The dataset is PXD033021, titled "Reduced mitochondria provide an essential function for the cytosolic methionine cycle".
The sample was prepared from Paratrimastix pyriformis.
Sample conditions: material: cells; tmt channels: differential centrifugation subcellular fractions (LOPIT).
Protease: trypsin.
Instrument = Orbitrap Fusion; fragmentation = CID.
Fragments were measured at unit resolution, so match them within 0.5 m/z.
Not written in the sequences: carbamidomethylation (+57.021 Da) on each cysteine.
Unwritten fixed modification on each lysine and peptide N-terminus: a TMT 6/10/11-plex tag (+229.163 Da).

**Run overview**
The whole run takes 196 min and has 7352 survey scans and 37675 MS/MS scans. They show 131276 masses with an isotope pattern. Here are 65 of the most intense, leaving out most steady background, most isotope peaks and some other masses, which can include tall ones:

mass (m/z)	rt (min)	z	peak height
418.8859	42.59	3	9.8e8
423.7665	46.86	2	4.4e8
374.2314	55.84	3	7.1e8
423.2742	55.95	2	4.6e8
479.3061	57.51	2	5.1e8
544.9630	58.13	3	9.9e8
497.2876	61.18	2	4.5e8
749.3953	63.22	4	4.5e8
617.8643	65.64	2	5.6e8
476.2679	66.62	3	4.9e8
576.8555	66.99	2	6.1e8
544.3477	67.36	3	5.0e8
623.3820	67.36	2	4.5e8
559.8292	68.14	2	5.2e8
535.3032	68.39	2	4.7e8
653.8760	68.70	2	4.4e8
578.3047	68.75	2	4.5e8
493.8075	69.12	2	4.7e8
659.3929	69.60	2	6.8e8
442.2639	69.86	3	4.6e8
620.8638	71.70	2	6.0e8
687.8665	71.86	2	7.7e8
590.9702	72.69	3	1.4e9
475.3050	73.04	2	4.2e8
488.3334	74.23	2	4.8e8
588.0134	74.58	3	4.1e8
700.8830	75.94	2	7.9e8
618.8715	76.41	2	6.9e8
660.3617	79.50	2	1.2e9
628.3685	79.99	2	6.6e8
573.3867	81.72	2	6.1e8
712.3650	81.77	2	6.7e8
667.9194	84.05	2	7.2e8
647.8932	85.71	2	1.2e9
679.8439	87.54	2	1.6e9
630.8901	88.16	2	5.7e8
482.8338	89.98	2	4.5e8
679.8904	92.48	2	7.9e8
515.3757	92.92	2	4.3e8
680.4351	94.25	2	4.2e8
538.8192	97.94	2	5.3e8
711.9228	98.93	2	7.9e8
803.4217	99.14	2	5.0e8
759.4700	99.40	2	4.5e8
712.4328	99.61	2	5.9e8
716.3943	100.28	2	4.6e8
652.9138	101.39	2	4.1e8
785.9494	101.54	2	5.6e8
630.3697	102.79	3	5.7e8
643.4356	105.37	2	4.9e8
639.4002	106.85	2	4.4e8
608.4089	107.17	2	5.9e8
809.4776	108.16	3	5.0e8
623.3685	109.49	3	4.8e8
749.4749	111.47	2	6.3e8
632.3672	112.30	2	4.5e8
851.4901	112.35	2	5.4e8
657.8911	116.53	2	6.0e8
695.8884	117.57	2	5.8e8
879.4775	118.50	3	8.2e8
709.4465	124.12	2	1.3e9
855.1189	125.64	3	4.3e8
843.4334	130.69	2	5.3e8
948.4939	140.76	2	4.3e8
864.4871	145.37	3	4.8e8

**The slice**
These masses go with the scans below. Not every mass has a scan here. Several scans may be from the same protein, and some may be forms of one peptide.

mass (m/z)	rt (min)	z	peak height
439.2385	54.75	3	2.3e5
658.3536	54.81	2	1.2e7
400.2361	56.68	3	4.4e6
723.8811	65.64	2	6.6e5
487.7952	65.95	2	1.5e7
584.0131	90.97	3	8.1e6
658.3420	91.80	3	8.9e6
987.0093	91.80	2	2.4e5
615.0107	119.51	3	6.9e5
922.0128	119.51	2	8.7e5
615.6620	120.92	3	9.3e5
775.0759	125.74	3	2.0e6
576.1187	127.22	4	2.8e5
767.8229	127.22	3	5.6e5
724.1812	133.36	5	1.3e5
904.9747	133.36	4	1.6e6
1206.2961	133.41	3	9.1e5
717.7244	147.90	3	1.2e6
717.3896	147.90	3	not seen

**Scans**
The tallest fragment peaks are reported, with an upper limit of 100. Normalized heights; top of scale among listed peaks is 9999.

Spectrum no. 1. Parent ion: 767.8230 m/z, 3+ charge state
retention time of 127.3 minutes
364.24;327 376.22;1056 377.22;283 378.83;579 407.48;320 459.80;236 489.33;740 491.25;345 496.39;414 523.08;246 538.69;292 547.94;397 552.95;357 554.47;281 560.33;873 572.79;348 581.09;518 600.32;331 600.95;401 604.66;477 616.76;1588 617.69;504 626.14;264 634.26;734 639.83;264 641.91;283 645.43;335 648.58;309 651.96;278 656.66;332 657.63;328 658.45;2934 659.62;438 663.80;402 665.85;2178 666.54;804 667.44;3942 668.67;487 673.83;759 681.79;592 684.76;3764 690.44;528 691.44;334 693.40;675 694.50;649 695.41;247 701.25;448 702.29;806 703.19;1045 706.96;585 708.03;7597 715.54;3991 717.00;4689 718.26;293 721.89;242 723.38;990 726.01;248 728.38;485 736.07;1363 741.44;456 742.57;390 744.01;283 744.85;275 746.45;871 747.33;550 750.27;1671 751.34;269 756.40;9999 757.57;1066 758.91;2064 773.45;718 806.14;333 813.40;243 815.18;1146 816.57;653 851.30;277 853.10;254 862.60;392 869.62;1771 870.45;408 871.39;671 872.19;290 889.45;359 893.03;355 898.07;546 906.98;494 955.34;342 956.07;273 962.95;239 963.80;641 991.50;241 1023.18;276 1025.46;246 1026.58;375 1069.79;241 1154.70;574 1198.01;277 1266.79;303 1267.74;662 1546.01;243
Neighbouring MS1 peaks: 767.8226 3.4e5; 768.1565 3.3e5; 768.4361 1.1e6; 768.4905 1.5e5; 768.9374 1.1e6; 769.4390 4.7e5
Assigned peaks:
376.22	y1 +K
489.33	y2 +I
560.33	y3 +A
756.40	y5 +PV
869.62	y6 +I
1069.79	y8 +TV
715.54	b3 +KGA
991.50	b5 +FE
616.76	b8++ +LGA
667.44	b9++ +T
717.00	b10++ +V
1546.01	b11 +I
773.45	b11++
906.98	b14++ +PVA
658.45	b9-H2O++
708.03	b10-H2O++
377.22	y1 iso1
757.57	y5 iso1
870.45	y6 iso1
Peptide call: KGAFELGATVIPVAIK (confident, 99%)
Protein: Glycerol-3-phosphate acyltransferase 9 (PAPYR_8610, A0ABQ8UEY5)

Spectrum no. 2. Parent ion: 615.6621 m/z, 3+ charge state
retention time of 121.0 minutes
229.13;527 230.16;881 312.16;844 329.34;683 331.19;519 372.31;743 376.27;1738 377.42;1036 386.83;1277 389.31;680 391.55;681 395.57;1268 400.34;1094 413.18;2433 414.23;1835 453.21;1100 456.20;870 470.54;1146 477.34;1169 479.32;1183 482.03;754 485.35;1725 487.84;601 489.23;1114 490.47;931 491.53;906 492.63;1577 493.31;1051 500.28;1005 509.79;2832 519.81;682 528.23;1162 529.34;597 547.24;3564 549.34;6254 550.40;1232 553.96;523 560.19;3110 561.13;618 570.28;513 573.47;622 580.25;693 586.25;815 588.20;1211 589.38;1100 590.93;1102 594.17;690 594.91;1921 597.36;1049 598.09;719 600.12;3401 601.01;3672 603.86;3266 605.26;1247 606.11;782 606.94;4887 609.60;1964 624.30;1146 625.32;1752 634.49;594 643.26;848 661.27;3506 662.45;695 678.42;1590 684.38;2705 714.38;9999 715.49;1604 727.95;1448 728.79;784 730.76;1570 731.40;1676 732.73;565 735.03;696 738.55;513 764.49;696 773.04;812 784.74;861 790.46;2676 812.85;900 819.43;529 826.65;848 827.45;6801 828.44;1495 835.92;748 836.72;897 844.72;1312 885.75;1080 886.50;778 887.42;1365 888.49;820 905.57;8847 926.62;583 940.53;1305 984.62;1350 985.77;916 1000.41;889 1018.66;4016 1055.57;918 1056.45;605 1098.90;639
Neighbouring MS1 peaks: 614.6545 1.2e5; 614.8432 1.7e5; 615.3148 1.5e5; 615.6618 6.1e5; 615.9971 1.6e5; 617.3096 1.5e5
Assigned peaks:
312.16	y2 +HR
413.18	y3 +T
560.19	y4 +F
661.27	y5 +T
331.19	y5++
790.46	y6 +E
905.57	y7 +D
453.21	y7++
1018.66	y8 +L
773.04	y13++
372.31	b2 +AA
485.35	b3 +L
600.12	b4 +D
714.38	b5 +N
827.45	b6 +I
940.53	b7 +L
1055.57	b8 +D
528.23	b8++
835.92	b13++
634.49	b10-H2O++
643.26	b10++ or y5-H2O
561.13	y4 iso1
662.45	y5 iso1
715.49	b5 iso1
828.44	b6 iso1
1056.45	b8 iso1
Peptide call: AALDNILDETFTHR (confident, 99%)
Protein: COMM domain-containing protein (PAPYR_409, A0ABQ8UW85)

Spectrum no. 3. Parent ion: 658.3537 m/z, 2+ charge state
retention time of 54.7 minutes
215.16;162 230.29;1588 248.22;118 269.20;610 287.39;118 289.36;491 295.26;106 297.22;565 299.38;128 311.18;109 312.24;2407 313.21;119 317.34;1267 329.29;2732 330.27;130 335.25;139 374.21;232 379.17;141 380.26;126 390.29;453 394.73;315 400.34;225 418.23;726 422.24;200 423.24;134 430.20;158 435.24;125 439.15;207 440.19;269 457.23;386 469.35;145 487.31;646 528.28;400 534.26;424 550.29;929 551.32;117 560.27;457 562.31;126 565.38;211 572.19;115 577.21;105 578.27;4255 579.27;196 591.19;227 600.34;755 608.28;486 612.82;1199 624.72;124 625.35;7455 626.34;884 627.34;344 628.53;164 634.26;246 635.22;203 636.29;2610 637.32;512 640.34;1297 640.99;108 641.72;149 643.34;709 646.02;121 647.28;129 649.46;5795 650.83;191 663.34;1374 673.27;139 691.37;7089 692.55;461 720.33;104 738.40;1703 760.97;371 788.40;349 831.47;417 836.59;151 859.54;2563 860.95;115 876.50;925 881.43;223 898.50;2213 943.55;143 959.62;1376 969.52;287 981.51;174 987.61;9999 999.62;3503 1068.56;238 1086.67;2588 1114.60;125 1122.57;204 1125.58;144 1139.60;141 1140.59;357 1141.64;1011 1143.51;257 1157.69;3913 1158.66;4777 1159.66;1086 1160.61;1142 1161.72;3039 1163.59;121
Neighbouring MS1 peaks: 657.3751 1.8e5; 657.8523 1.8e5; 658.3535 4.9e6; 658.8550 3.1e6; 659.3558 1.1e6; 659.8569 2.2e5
Assigned peaks:
329.29	y3 +PGR
457.23	y4 +Q
528.28	y5 +A
625.35	y6 +P
738.40	y7 +L
898.50	y8 +C
999.62	y9 +T
317.34	b1 +S
418.23	b2 +T
578.27	b3 +C
691.37	b4 +L
788.40	b5 +P
859.54	b6 +A
987.61	b7 +Q
1141.64	b9 +PG
312.24	y3-NH3
440.19	y4-NH3
608.28	y6-NH3
881.43	y8-NH3
400.34	b2-H2O
560.27	b3-H2O
969.52	b7-H2O
289.36	a1
390.29	a2
550.29	a3
663.34	a4
831.47	a6
959.62	a7
649.46	prec-H2O++
579.27	b3 iso1
626.34	y6 iso1
692.55	b4 iso1
Peptide call: STCLPAQPGR (confident, 99%)
Protein: Uncharacterized protein (PAPYR_4271, A0ABQ8US37)

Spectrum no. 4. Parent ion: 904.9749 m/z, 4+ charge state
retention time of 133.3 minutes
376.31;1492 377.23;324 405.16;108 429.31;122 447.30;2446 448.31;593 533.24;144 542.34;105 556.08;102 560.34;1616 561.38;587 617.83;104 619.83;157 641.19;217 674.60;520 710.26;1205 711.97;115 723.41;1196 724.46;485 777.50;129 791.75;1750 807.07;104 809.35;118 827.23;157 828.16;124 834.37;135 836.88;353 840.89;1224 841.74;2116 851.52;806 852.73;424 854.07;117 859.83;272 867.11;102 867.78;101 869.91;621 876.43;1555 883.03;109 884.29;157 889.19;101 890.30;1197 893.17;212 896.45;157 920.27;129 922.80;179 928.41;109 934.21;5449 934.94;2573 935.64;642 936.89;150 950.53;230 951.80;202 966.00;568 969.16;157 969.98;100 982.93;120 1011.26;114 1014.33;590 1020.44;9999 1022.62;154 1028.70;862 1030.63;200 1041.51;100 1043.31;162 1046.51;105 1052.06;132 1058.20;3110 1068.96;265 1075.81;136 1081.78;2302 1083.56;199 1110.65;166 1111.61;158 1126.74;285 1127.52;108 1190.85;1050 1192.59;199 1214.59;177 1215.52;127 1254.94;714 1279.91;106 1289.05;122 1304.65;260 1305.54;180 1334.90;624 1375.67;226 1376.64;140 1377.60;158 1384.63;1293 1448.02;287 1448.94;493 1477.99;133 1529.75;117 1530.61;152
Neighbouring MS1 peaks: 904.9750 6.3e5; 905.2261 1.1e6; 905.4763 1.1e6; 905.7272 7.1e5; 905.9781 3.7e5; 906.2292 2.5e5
Assigned peaks:
376.31	y1 +K
447.30	y2 +A
560.34	y3 +L
723.41	y4 +Y
851.52	y5 +Q
950.53	y6 +V
876.43	y13++
935.64	y23+++
674.60	b10++
710.26	b11++ +A
791.75	b12++ +Y
840.89	b13++ +V
934.21	b15++ +GE
377.23	y1 iso1
448.31	y2 iso1
561.38	y3 iso1
724.46	y4 iso1
Peptide call: IVEIENHIGLAYVGEPGDDQQCVQYLAK (confident, 99%)
Protein: Proteasome subunit beta (PAPYR_10881, A0ABQ8UAQ3)

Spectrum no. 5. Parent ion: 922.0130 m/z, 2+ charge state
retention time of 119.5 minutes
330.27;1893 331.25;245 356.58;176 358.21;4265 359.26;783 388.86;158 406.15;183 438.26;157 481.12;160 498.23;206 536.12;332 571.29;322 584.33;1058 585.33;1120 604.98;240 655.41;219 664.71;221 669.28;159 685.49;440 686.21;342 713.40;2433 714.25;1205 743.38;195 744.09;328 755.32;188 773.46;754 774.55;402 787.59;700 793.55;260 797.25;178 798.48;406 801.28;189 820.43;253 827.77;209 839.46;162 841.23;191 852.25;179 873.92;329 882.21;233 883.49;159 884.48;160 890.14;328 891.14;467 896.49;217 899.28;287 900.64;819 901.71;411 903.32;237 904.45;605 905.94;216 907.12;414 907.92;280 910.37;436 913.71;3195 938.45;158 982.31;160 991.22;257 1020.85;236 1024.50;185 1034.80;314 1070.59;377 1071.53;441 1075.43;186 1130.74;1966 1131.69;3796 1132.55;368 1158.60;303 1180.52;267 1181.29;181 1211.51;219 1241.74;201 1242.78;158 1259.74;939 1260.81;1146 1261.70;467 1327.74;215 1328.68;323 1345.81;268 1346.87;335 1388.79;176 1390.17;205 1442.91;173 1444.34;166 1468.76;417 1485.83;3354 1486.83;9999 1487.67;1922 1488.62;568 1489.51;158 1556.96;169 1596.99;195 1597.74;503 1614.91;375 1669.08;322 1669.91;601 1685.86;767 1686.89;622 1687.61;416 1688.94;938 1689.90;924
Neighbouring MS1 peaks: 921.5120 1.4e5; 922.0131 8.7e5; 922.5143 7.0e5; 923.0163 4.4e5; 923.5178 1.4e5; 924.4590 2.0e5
Assigned peaks:
498.23	y4
585.33	y5 +S
773.46	y7 +ST
1130.74	y10 +PLF
1259.74	y11 +E
1485.83	y13 +PE
358.21	b1 +Q
584.33	b3 +PE
713.40	b4 +E
1070.59	b7 +PLF
1345.81	b10 +STS
1468.76	y13-NH3
438.26	b2-NH3
793.55	b5-NH3
1327.74	b10-H2O
1328.68	b10-NH3
330.27	a1
685.49	a4
359.26	b1 iso1
714.25	b4 iso1
774.55	y7 iso1
Peptide call: QPEEPLFSTSPLLR (confident, 99%)
Protein: Transmembrane protein 115 (PAPYR_2279, A0ABQ8UQ02)

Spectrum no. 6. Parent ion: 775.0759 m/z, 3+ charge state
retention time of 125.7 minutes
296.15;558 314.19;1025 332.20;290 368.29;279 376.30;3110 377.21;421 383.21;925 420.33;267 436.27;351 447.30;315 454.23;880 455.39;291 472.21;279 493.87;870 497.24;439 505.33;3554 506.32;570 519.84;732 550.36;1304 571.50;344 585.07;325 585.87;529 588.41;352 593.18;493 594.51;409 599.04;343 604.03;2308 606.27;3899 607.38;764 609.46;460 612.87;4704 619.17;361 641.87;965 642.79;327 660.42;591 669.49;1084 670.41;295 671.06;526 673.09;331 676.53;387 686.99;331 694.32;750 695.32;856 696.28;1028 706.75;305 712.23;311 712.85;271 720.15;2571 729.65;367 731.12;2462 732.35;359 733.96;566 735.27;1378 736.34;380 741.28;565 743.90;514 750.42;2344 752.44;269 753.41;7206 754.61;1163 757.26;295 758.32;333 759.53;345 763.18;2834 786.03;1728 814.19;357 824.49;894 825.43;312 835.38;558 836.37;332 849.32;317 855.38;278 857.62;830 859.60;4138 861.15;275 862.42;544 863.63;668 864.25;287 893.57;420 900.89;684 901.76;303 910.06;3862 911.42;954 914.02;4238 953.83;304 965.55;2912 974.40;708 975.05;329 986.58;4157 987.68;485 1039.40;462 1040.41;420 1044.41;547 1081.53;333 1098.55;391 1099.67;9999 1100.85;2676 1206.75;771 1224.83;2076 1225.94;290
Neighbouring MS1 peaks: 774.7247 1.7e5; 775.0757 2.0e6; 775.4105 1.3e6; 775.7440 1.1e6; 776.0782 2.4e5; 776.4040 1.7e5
Assigned peaks:
376.30	y1 +K
505.33	y2 +E
606.27	y3 +T
753.41	y4 +F
824.49	y5 +A
911.42	y6 +S
1224.83	y9 +PTD
612.87	y9++
669.49	y10++ +L
733.96	y11++ +E
694.32	b4
986.58	b6 +YE
493.87	b6++
1099.67	b7 +L
550.36	b7++
750.42	b11++
786.03	b12++ +A
859.60	b13++ +F
910.06	b14++ +T
588.41	y3-H2O
604.03	y9-H2O++
965.55	b15-H2O++
377.21	y1 iso1
506.32	y2 iso1
607.38	y3 iso1
754.61	y4 iso1
825.43	y5 iso1
987.68	b6 iso1
1100.85	b7 iso1
1225.94	y9 iso1
Peptide call: SLYTYELPTDSAFTEK (confident, 99%)
Protein: Glycerol-3-phosphate acyltransferase 9 (PAPYR_8610, A0ABQ8UEY5)

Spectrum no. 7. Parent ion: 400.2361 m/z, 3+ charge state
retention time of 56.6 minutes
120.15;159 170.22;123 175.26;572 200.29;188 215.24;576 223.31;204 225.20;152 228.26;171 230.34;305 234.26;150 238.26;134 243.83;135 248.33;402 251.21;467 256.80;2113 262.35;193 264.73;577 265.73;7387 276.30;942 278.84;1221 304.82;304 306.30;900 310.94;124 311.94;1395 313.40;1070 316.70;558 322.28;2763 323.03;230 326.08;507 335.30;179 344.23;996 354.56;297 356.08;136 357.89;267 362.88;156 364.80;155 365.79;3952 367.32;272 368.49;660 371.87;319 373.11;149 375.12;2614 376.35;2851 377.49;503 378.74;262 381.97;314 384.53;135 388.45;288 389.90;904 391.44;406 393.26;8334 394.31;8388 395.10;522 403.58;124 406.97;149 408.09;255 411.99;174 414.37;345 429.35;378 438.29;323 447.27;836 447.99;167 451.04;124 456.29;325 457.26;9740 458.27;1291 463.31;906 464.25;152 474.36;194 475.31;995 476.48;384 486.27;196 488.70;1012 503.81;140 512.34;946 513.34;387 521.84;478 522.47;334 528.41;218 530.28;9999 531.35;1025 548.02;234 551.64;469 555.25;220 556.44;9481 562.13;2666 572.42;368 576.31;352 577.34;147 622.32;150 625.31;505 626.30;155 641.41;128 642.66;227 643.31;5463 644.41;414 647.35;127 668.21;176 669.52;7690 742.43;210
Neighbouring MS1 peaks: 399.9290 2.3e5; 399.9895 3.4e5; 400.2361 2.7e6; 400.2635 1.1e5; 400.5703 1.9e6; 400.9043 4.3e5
Assigned peaks:
175.26	y1 +R
306.30	y2 +M
393.26	y3 +S
530.28	y4 +H
265.73	y4++
643.31	y5 +L
322.28	y5++
742.43	y6 +V
371.87	y6++
344.23	b1 +N
457.26	b2 +I
556.44	b3 +V
278.84	b3++
669.52	b4 +L
447.27	b6++ +HS
375.12	y3-H2O
256.80	y4-H2O++
313.40	y5-H2O++
429.35	a2
528.41	a3
394.31	prec-H2O+++
458.27	b2 iso1
531.35	y4 iso1
644.41	y5 iso1
Peptide call: NIVLHSMR (confident, 99%)
Protein: Proteasome subunit beta (PAPYR_10881, A0ABQ8UAQ3)

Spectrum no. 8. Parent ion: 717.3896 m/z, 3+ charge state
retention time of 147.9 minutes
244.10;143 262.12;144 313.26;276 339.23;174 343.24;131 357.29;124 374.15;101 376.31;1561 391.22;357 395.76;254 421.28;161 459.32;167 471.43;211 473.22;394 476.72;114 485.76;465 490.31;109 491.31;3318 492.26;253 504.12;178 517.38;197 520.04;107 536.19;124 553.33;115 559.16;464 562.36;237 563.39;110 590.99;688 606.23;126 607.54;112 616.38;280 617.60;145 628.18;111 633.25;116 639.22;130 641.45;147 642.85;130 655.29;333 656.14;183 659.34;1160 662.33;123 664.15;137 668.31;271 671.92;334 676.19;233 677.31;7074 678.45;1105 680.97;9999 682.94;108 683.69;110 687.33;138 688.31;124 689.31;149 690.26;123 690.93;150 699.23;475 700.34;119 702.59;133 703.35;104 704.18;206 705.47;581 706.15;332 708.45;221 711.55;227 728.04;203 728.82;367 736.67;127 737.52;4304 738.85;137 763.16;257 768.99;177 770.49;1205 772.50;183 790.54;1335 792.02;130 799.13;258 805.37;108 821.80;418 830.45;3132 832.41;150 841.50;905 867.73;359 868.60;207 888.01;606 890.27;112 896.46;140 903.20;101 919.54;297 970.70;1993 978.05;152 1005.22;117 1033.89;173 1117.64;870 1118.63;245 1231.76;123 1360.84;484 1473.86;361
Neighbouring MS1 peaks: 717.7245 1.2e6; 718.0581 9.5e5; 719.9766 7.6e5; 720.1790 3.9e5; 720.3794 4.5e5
Assigned peaks:
376.31	y1 +K
491.31	y2 +D
677.31	y3 +W
790.54	y4 +I
395.76	y4++
919.54	y5 +E
590.99	y7++ +FN
655.29	y8++ +E
471.43	b2 +IQ
770.49	b5 +EGI
841.50	b6 +A
970.70	b7 +E
485.76	b7++
1117.64	b8 +F
616.38	b9++ +N
1360.84	b10 +E
680.97	b10++
1473.86	b11 +I
737.52	b11++
830.45	b12++ +W
888.01	b13++ +D
659.34	y3-H2O
671.92	b10-H2O++
711.55	prec-H2O+++
492.26	y2 iso1
678.45	y3 iso1
1118.63	b8 iso1
Peptide call: IQEGIAEFNEIWDK (confident, 99%)
Protein: CCR4-NOT transcription complex subunit 3 (PAPYR_9958, A0ABQ8UAW5)

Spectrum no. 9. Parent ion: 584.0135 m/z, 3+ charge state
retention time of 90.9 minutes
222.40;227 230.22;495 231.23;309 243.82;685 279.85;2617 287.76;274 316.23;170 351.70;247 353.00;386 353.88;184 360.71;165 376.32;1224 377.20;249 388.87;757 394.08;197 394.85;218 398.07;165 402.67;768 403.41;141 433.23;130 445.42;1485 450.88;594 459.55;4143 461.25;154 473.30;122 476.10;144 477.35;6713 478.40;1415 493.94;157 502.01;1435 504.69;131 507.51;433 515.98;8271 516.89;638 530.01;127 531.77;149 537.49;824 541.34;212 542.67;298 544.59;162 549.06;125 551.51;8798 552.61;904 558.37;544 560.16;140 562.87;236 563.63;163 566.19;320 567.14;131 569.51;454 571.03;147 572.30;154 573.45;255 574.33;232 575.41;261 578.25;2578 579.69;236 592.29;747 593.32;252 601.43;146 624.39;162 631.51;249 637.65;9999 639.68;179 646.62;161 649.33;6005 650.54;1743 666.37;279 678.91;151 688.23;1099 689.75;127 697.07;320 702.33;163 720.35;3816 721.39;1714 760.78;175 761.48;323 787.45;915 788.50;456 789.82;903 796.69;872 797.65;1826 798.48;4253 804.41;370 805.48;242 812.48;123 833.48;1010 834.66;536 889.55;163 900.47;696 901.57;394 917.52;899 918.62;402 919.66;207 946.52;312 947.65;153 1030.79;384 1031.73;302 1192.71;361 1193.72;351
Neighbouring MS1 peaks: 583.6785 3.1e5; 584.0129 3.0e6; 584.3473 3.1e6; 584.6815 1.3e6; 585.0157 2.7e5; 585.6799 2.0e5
Assigned peaks:
376.32	y1 +K
477.35	y2 +T
592.29	y3 +D
649.33	y4 +G
720.35	y5 +A
833.48	y6 +L
946.52	y7 +L
1192.71	y9 +FV
558.37	b3 +GRD
279.85	b3++
804.41	b5 +FV
402.67	b5++
917.52	b6 +L
459.55	b6++
515.98	b7++ +L
551.51	b8++ +A
637.65	b10++ +GD
541.34	b3-NH3
787.45	b5-NH3
900.47	b6-NH3
688.23	b11++ or b4-NH3
578.25	prec-H2O+++
377.20	y1 iso1
478.40	y2 iso1
593.32	y3 iso1
721.39	y5 iso1
788.50	b5-NH3 iso1
805.48	b5 iso1
834.66	y6 iso1
901.57	b6-NH3 iso1
918.62	b6 iso1
947.65	y7 iso1
Peptide call: GRDFVLLAGDTK (confident, 99%)
Protein: Proteasome subunit beta (PAPYR_10881, A0ABQ8UAQ3)

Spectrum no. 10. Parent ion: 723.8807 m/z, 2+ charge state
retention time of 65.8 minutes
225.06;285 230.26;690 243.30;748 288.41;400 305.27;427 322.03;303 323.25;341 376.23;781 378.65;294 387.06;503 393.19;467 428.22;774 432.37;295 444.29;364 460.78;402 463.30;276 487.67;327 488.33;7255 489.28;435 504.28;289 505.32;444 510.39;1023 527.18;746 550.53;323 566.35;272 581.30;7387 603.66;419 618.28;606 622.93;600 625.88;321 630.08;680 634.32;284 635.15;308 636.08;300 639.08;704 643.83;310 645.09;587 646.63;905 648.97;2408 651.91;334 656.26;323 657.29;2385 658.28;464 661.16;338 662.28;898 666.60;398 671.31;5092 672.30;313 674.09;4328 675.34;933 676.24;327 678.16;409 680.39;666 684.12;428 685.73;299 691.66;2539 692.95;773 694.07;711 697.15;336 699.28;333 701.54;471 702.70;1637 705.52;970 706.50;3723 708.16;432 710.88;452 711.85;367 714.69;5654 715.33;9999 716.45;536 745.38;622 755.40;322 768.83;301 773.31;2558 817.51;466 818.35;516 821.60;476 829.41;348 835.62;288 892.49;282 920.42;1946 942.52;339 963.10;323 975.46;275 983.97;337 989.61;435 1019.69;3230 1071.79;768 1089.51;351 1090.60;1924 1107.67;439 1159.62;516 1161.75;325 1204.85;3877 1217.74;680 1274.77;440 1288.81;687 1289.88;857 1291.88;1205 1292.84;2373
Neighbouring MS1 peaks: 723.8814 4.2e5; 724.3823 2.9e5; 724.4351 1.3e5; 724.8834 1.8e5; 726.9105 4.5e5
Assigned peaks:
428.22	y4
527.18	y5 +V
674.09	y6 +F
920.42	b7
1019.69	b8 +V
1090.60	b9 +A
1204.85	b10 +N
671.31	b11++ +H
225.06	y2-H2O
657.29	b5-NH3
773.31	y7 or b6
714.69	prec-H2O++
658.28	b5-NH3 iso1
Peptide call: TAGNTVFVANHS (confident, 98%)
Protein: Glycerol-3-phosphate acyltransferase 9 (PAPYR_8610, A0ABQ8UEY5)

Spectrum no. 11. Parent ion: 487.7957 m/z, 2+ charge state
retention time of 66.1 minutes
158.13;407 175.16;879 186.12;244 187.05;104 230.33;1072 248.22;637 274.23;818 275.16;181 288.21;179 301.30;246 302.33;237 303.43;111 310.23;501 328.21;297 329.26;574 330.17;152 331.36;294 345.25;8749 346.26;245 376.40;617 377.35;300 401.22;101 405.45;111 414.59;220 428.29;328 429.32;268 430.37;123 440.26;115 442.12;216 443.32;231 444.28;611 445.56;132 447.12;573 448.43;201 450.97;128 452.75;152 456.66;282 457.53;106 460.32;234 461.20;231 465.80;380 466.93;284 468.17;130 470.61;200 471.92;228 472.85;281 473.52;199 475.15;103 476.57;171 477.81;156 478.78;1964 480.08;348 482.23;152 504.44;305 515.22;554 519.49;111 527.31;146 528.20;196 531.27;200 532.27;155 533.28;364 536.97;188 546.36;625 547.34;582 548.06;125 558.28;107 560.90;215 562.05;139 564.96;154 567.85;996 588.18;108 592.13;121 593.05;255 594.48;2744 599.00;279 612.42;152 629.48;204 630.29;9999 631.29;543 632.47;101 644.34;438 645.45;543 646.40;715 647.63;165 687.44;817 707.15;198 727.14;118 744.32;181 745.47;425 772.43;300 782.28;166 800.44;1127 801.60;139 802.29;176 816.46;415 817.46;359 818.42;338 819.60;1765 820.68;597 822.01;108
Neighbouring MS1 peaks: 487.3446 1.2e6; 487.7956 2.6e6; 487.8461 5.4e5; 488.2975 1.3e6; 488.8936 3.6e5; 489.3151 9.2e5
Assigned peaks:
175.16	y1 +R
345.25	y3 +GL
460.32	y4 +D
531.27	y5 +A
644.34	y6 +L
444.28	b2 +TL
515.22	b3 +A
630.29	b4 +D
687.44	b5 +G
800.44	b6 +L
158.13	y1-NH3
328.21	y3-NH3
442.12	y4-H2O
478.78	prec-H2O++
631.29	b4 iso1
801.60	b6 iso1
Peptide call: TLADGLR (probable, 90%); or TIADGLR (unlikely, 5%)
Protein: Proteasome subunit beta (PAPYR_10881, A0ABQ8UAQ3)

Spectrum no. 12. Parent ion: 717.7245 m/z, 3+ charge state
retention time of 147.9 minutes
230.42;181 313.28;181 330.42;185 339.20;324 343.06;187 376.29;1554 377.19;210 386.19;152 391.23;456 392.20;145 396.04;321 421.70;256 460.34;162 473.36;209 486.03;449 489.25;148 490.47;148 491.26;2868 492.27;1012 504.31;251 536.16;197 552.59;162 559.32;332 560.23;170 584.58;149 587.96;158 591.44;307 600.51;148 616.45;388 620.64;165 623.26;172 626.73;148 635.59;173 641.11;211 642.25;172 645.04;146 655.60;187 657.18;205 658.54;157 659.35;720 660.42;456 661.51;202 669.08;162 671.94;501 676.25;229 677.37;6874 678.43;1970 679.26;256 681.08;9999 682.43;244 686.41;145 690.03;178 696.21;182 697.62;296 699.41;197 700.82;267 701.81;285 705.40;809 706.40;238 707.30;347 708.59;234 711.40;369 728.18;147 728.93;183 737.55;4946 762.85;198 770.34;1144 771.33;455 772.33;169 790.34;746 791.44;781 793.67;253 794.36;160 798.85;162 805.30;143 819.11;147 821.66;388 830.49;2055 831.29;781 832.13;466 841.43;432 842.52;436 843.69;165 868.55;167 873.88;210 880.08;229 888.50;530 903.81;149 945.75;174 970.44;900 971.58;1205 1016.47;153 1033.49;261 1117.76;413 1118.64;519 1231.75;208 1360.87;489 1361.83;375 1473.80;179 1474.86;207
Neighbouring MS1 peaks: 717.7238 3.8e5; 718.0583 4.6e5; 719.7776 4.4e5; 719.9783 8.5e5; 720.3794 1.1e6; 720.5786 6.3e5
Assigned peaks:
376.29	y1 +K
491.26	y2 +D
677.37	y3 +W
339.20	y3++
790.34	y4 +I
1033.49	y6 +NE
657.18	b4
770.34	b5 +I
841.43	b6 +A
970.44	b7 +E
1117.76	b8 +F
559.32	b8++
1231.75	b9 +N
616.45	b9++
681.08	b10++ +E
737.55	b11++ +I
830.49	b12++ +W
659.35	y3-H2O
671.94	b10-H2O++
377.19	y1 iso1
492.27	y2 iso1
678.43	y3 iso1
771.33	b5 iso1
Peptide call: IQEGIAEFNEIWDK as its M+1 isotope (confident, 99%)
Protein: CCR4-NOT transcription complex subunit 3 (PAPYR_9958, A0ABQ8UAW5)

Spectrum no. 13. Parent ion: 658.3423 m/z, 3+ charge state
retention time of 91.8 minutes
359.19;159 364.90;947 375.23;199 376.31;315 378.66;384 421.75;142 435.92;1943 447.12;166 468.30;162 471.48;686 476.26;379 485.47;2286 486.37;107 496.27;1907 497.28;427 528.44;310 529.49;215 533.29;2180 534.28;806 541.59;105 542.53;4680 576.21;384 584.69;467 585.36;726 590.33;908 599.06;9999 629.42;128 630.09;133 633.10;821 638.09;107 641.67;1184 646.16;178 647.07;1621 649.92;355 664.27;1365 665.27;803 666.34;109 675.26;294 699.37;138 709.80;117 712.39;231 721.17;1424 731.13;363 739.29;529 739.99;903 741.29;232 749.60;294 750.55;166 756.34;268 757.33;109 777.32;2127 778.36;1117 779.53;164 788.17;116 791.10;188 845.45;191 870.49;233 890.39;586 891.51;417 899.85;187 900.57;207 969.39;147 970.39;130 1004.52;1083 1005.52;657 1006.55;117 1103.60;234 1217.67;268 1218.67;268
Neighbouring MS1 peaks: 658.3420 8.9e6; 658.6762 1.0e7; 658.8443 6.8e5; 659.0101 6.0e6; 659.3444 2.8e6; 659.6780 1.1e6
Assigned peaks:
476.26	y4
533.29	y5 +G
664.27	y6 +M
777.32	y7 +I
890.39	y8 +L
1004.52	y9 +N
1103.60	y10 +V
1217.67	y11 +N
496.27	b2 +EH
756.34	b4 +PY
378.66	b4++
870.49	b5 +N
435.92	b5++
485.47	b6++ +V
542.53	b7++ +N
599.06	b8++ +L
721.17	b10++ +IM
749.60	b11++ +G
497.28	b2 iso1
534.28	y5 iso1
757.33	b4 iso1
778.36	y7 iso1
891.51	y8 iso1
1005.52	y9 iso1
Peptide call: EHPYNVNLIMGSVDR (confident, 99%)
Protein: Proteasome subunit beta (PAPYR_10881, A0ABQ8UAQ3)

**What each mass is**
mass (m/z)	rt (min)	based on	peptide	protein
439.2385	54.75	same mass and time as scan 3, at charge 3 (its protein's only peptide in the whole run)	STCLPAQPGR	Uncharacterized protein (A0ABQ8US37) (rests on one peptide)
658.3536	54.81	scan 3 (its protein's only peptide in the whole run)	STCLPAQPGR	Uncharacterized protein (A0ABQ8US37) (rests on one peptide)
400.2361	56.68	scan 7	NIVLHSMR	Proteasome subunit beta (A0ABQ8UAQ3)
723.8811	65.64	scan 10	TAGNTVFVANHS	Glycerol-3-phosphate acyltransferase 9 (A0ABQ8UEY5)
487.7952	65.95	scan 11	TLADGLR	Proteasome subunit beta (A0ABQ8UAQ3)
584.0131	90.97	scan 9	GRDFVLLAGDTK	Proteasome subunit beta (A0ABQ8UAQ3)
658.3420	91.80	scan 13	EHPYNVNLIMGSVDR	Proteasome subunit beta (A0ABQ8UAQ3)
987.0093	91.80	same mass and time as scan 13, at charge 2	EHPYNVNLIMGSVDR	Proteasome subunit beta (A0ABQ8UAQ3)
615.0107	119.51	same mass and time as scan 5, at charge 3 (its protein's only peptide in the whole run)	QPEEPLFSTSPLLR	Transmembrane protein 115 (A0ABQ8UQ02) (rests on one peptide)
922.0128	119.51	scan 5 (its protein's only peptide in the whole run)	QPEEPLFSTSPLLR	Transmembrane protein 115 (A0ABQ8UQ02) (rests on one peptide)
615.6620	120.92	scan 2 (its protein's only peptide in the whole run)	AALDNILDETFTHR	COMM domain-containing protein (A0ABQ8UW85) (rests on one peptide)
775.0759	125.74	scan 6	SLYTYELPTDSAFTEK	Glycerol-3-phosphate acyltransferase 9 (A0ABQ8UEY5)
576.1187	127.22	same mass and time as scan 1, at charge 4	KGAFELGATVIPVAIK	Glycerol-3-phosphate acyltransferase 9 (A0ABQ8UEY5)
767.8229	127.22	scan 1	KGAFELGATVIPVAIK	Glycerol-3-phosphate acyltransferase 9 (A0ABQ8UEY5)
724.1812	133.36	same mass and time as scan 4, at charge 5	IVEIENHIGLAYVGEPGDDQQCVQYLAK	Proteasome subunit beta (A0ABQ8UAQ3)
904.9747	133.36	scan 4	IVEIENHIGLAYVGEPGDDQQCVQYLAK	Proteasome subunit beta (A0ABQ8UAQ3)
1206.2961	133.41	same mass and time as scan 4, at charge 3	IVEIENHIGLAYVGEPGDDQQCVQYLAK	Proteasome subunit beta (A0ABQ8UAQ3)
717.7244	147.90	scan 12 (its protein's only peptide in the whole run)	IQEGIAEFNEIWDK as its M+1 isotope	CCR4-NOT transcription complex subunit 3 (A0ABQ8UAW5) (rests on one peptide)
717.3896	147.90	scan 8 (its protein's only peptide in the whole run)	IQEGIAEFNEIWDK	CCR4-NOT transcription complex subunit 3 (A0ABQ8UAW5) (rests on one peptide)

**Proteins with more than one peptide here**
- Scans 1, 6 and 10: 3 peptides of Glycerol-3-phosphate acyltransferase 9 (PAPYR_8610, A0ABQ8UEY5). These scans cover residues 22-37, 172-183 and 270-285 of its 591 residues.
- Scans 4, 7, 9, 11 and 13: 5 peptides of Proteasome subunit beta (PAPYR_10881, A0ABQ8UAQ3). These scans cover residues 9-20, 35-70 and 87-108 of its 199 residues.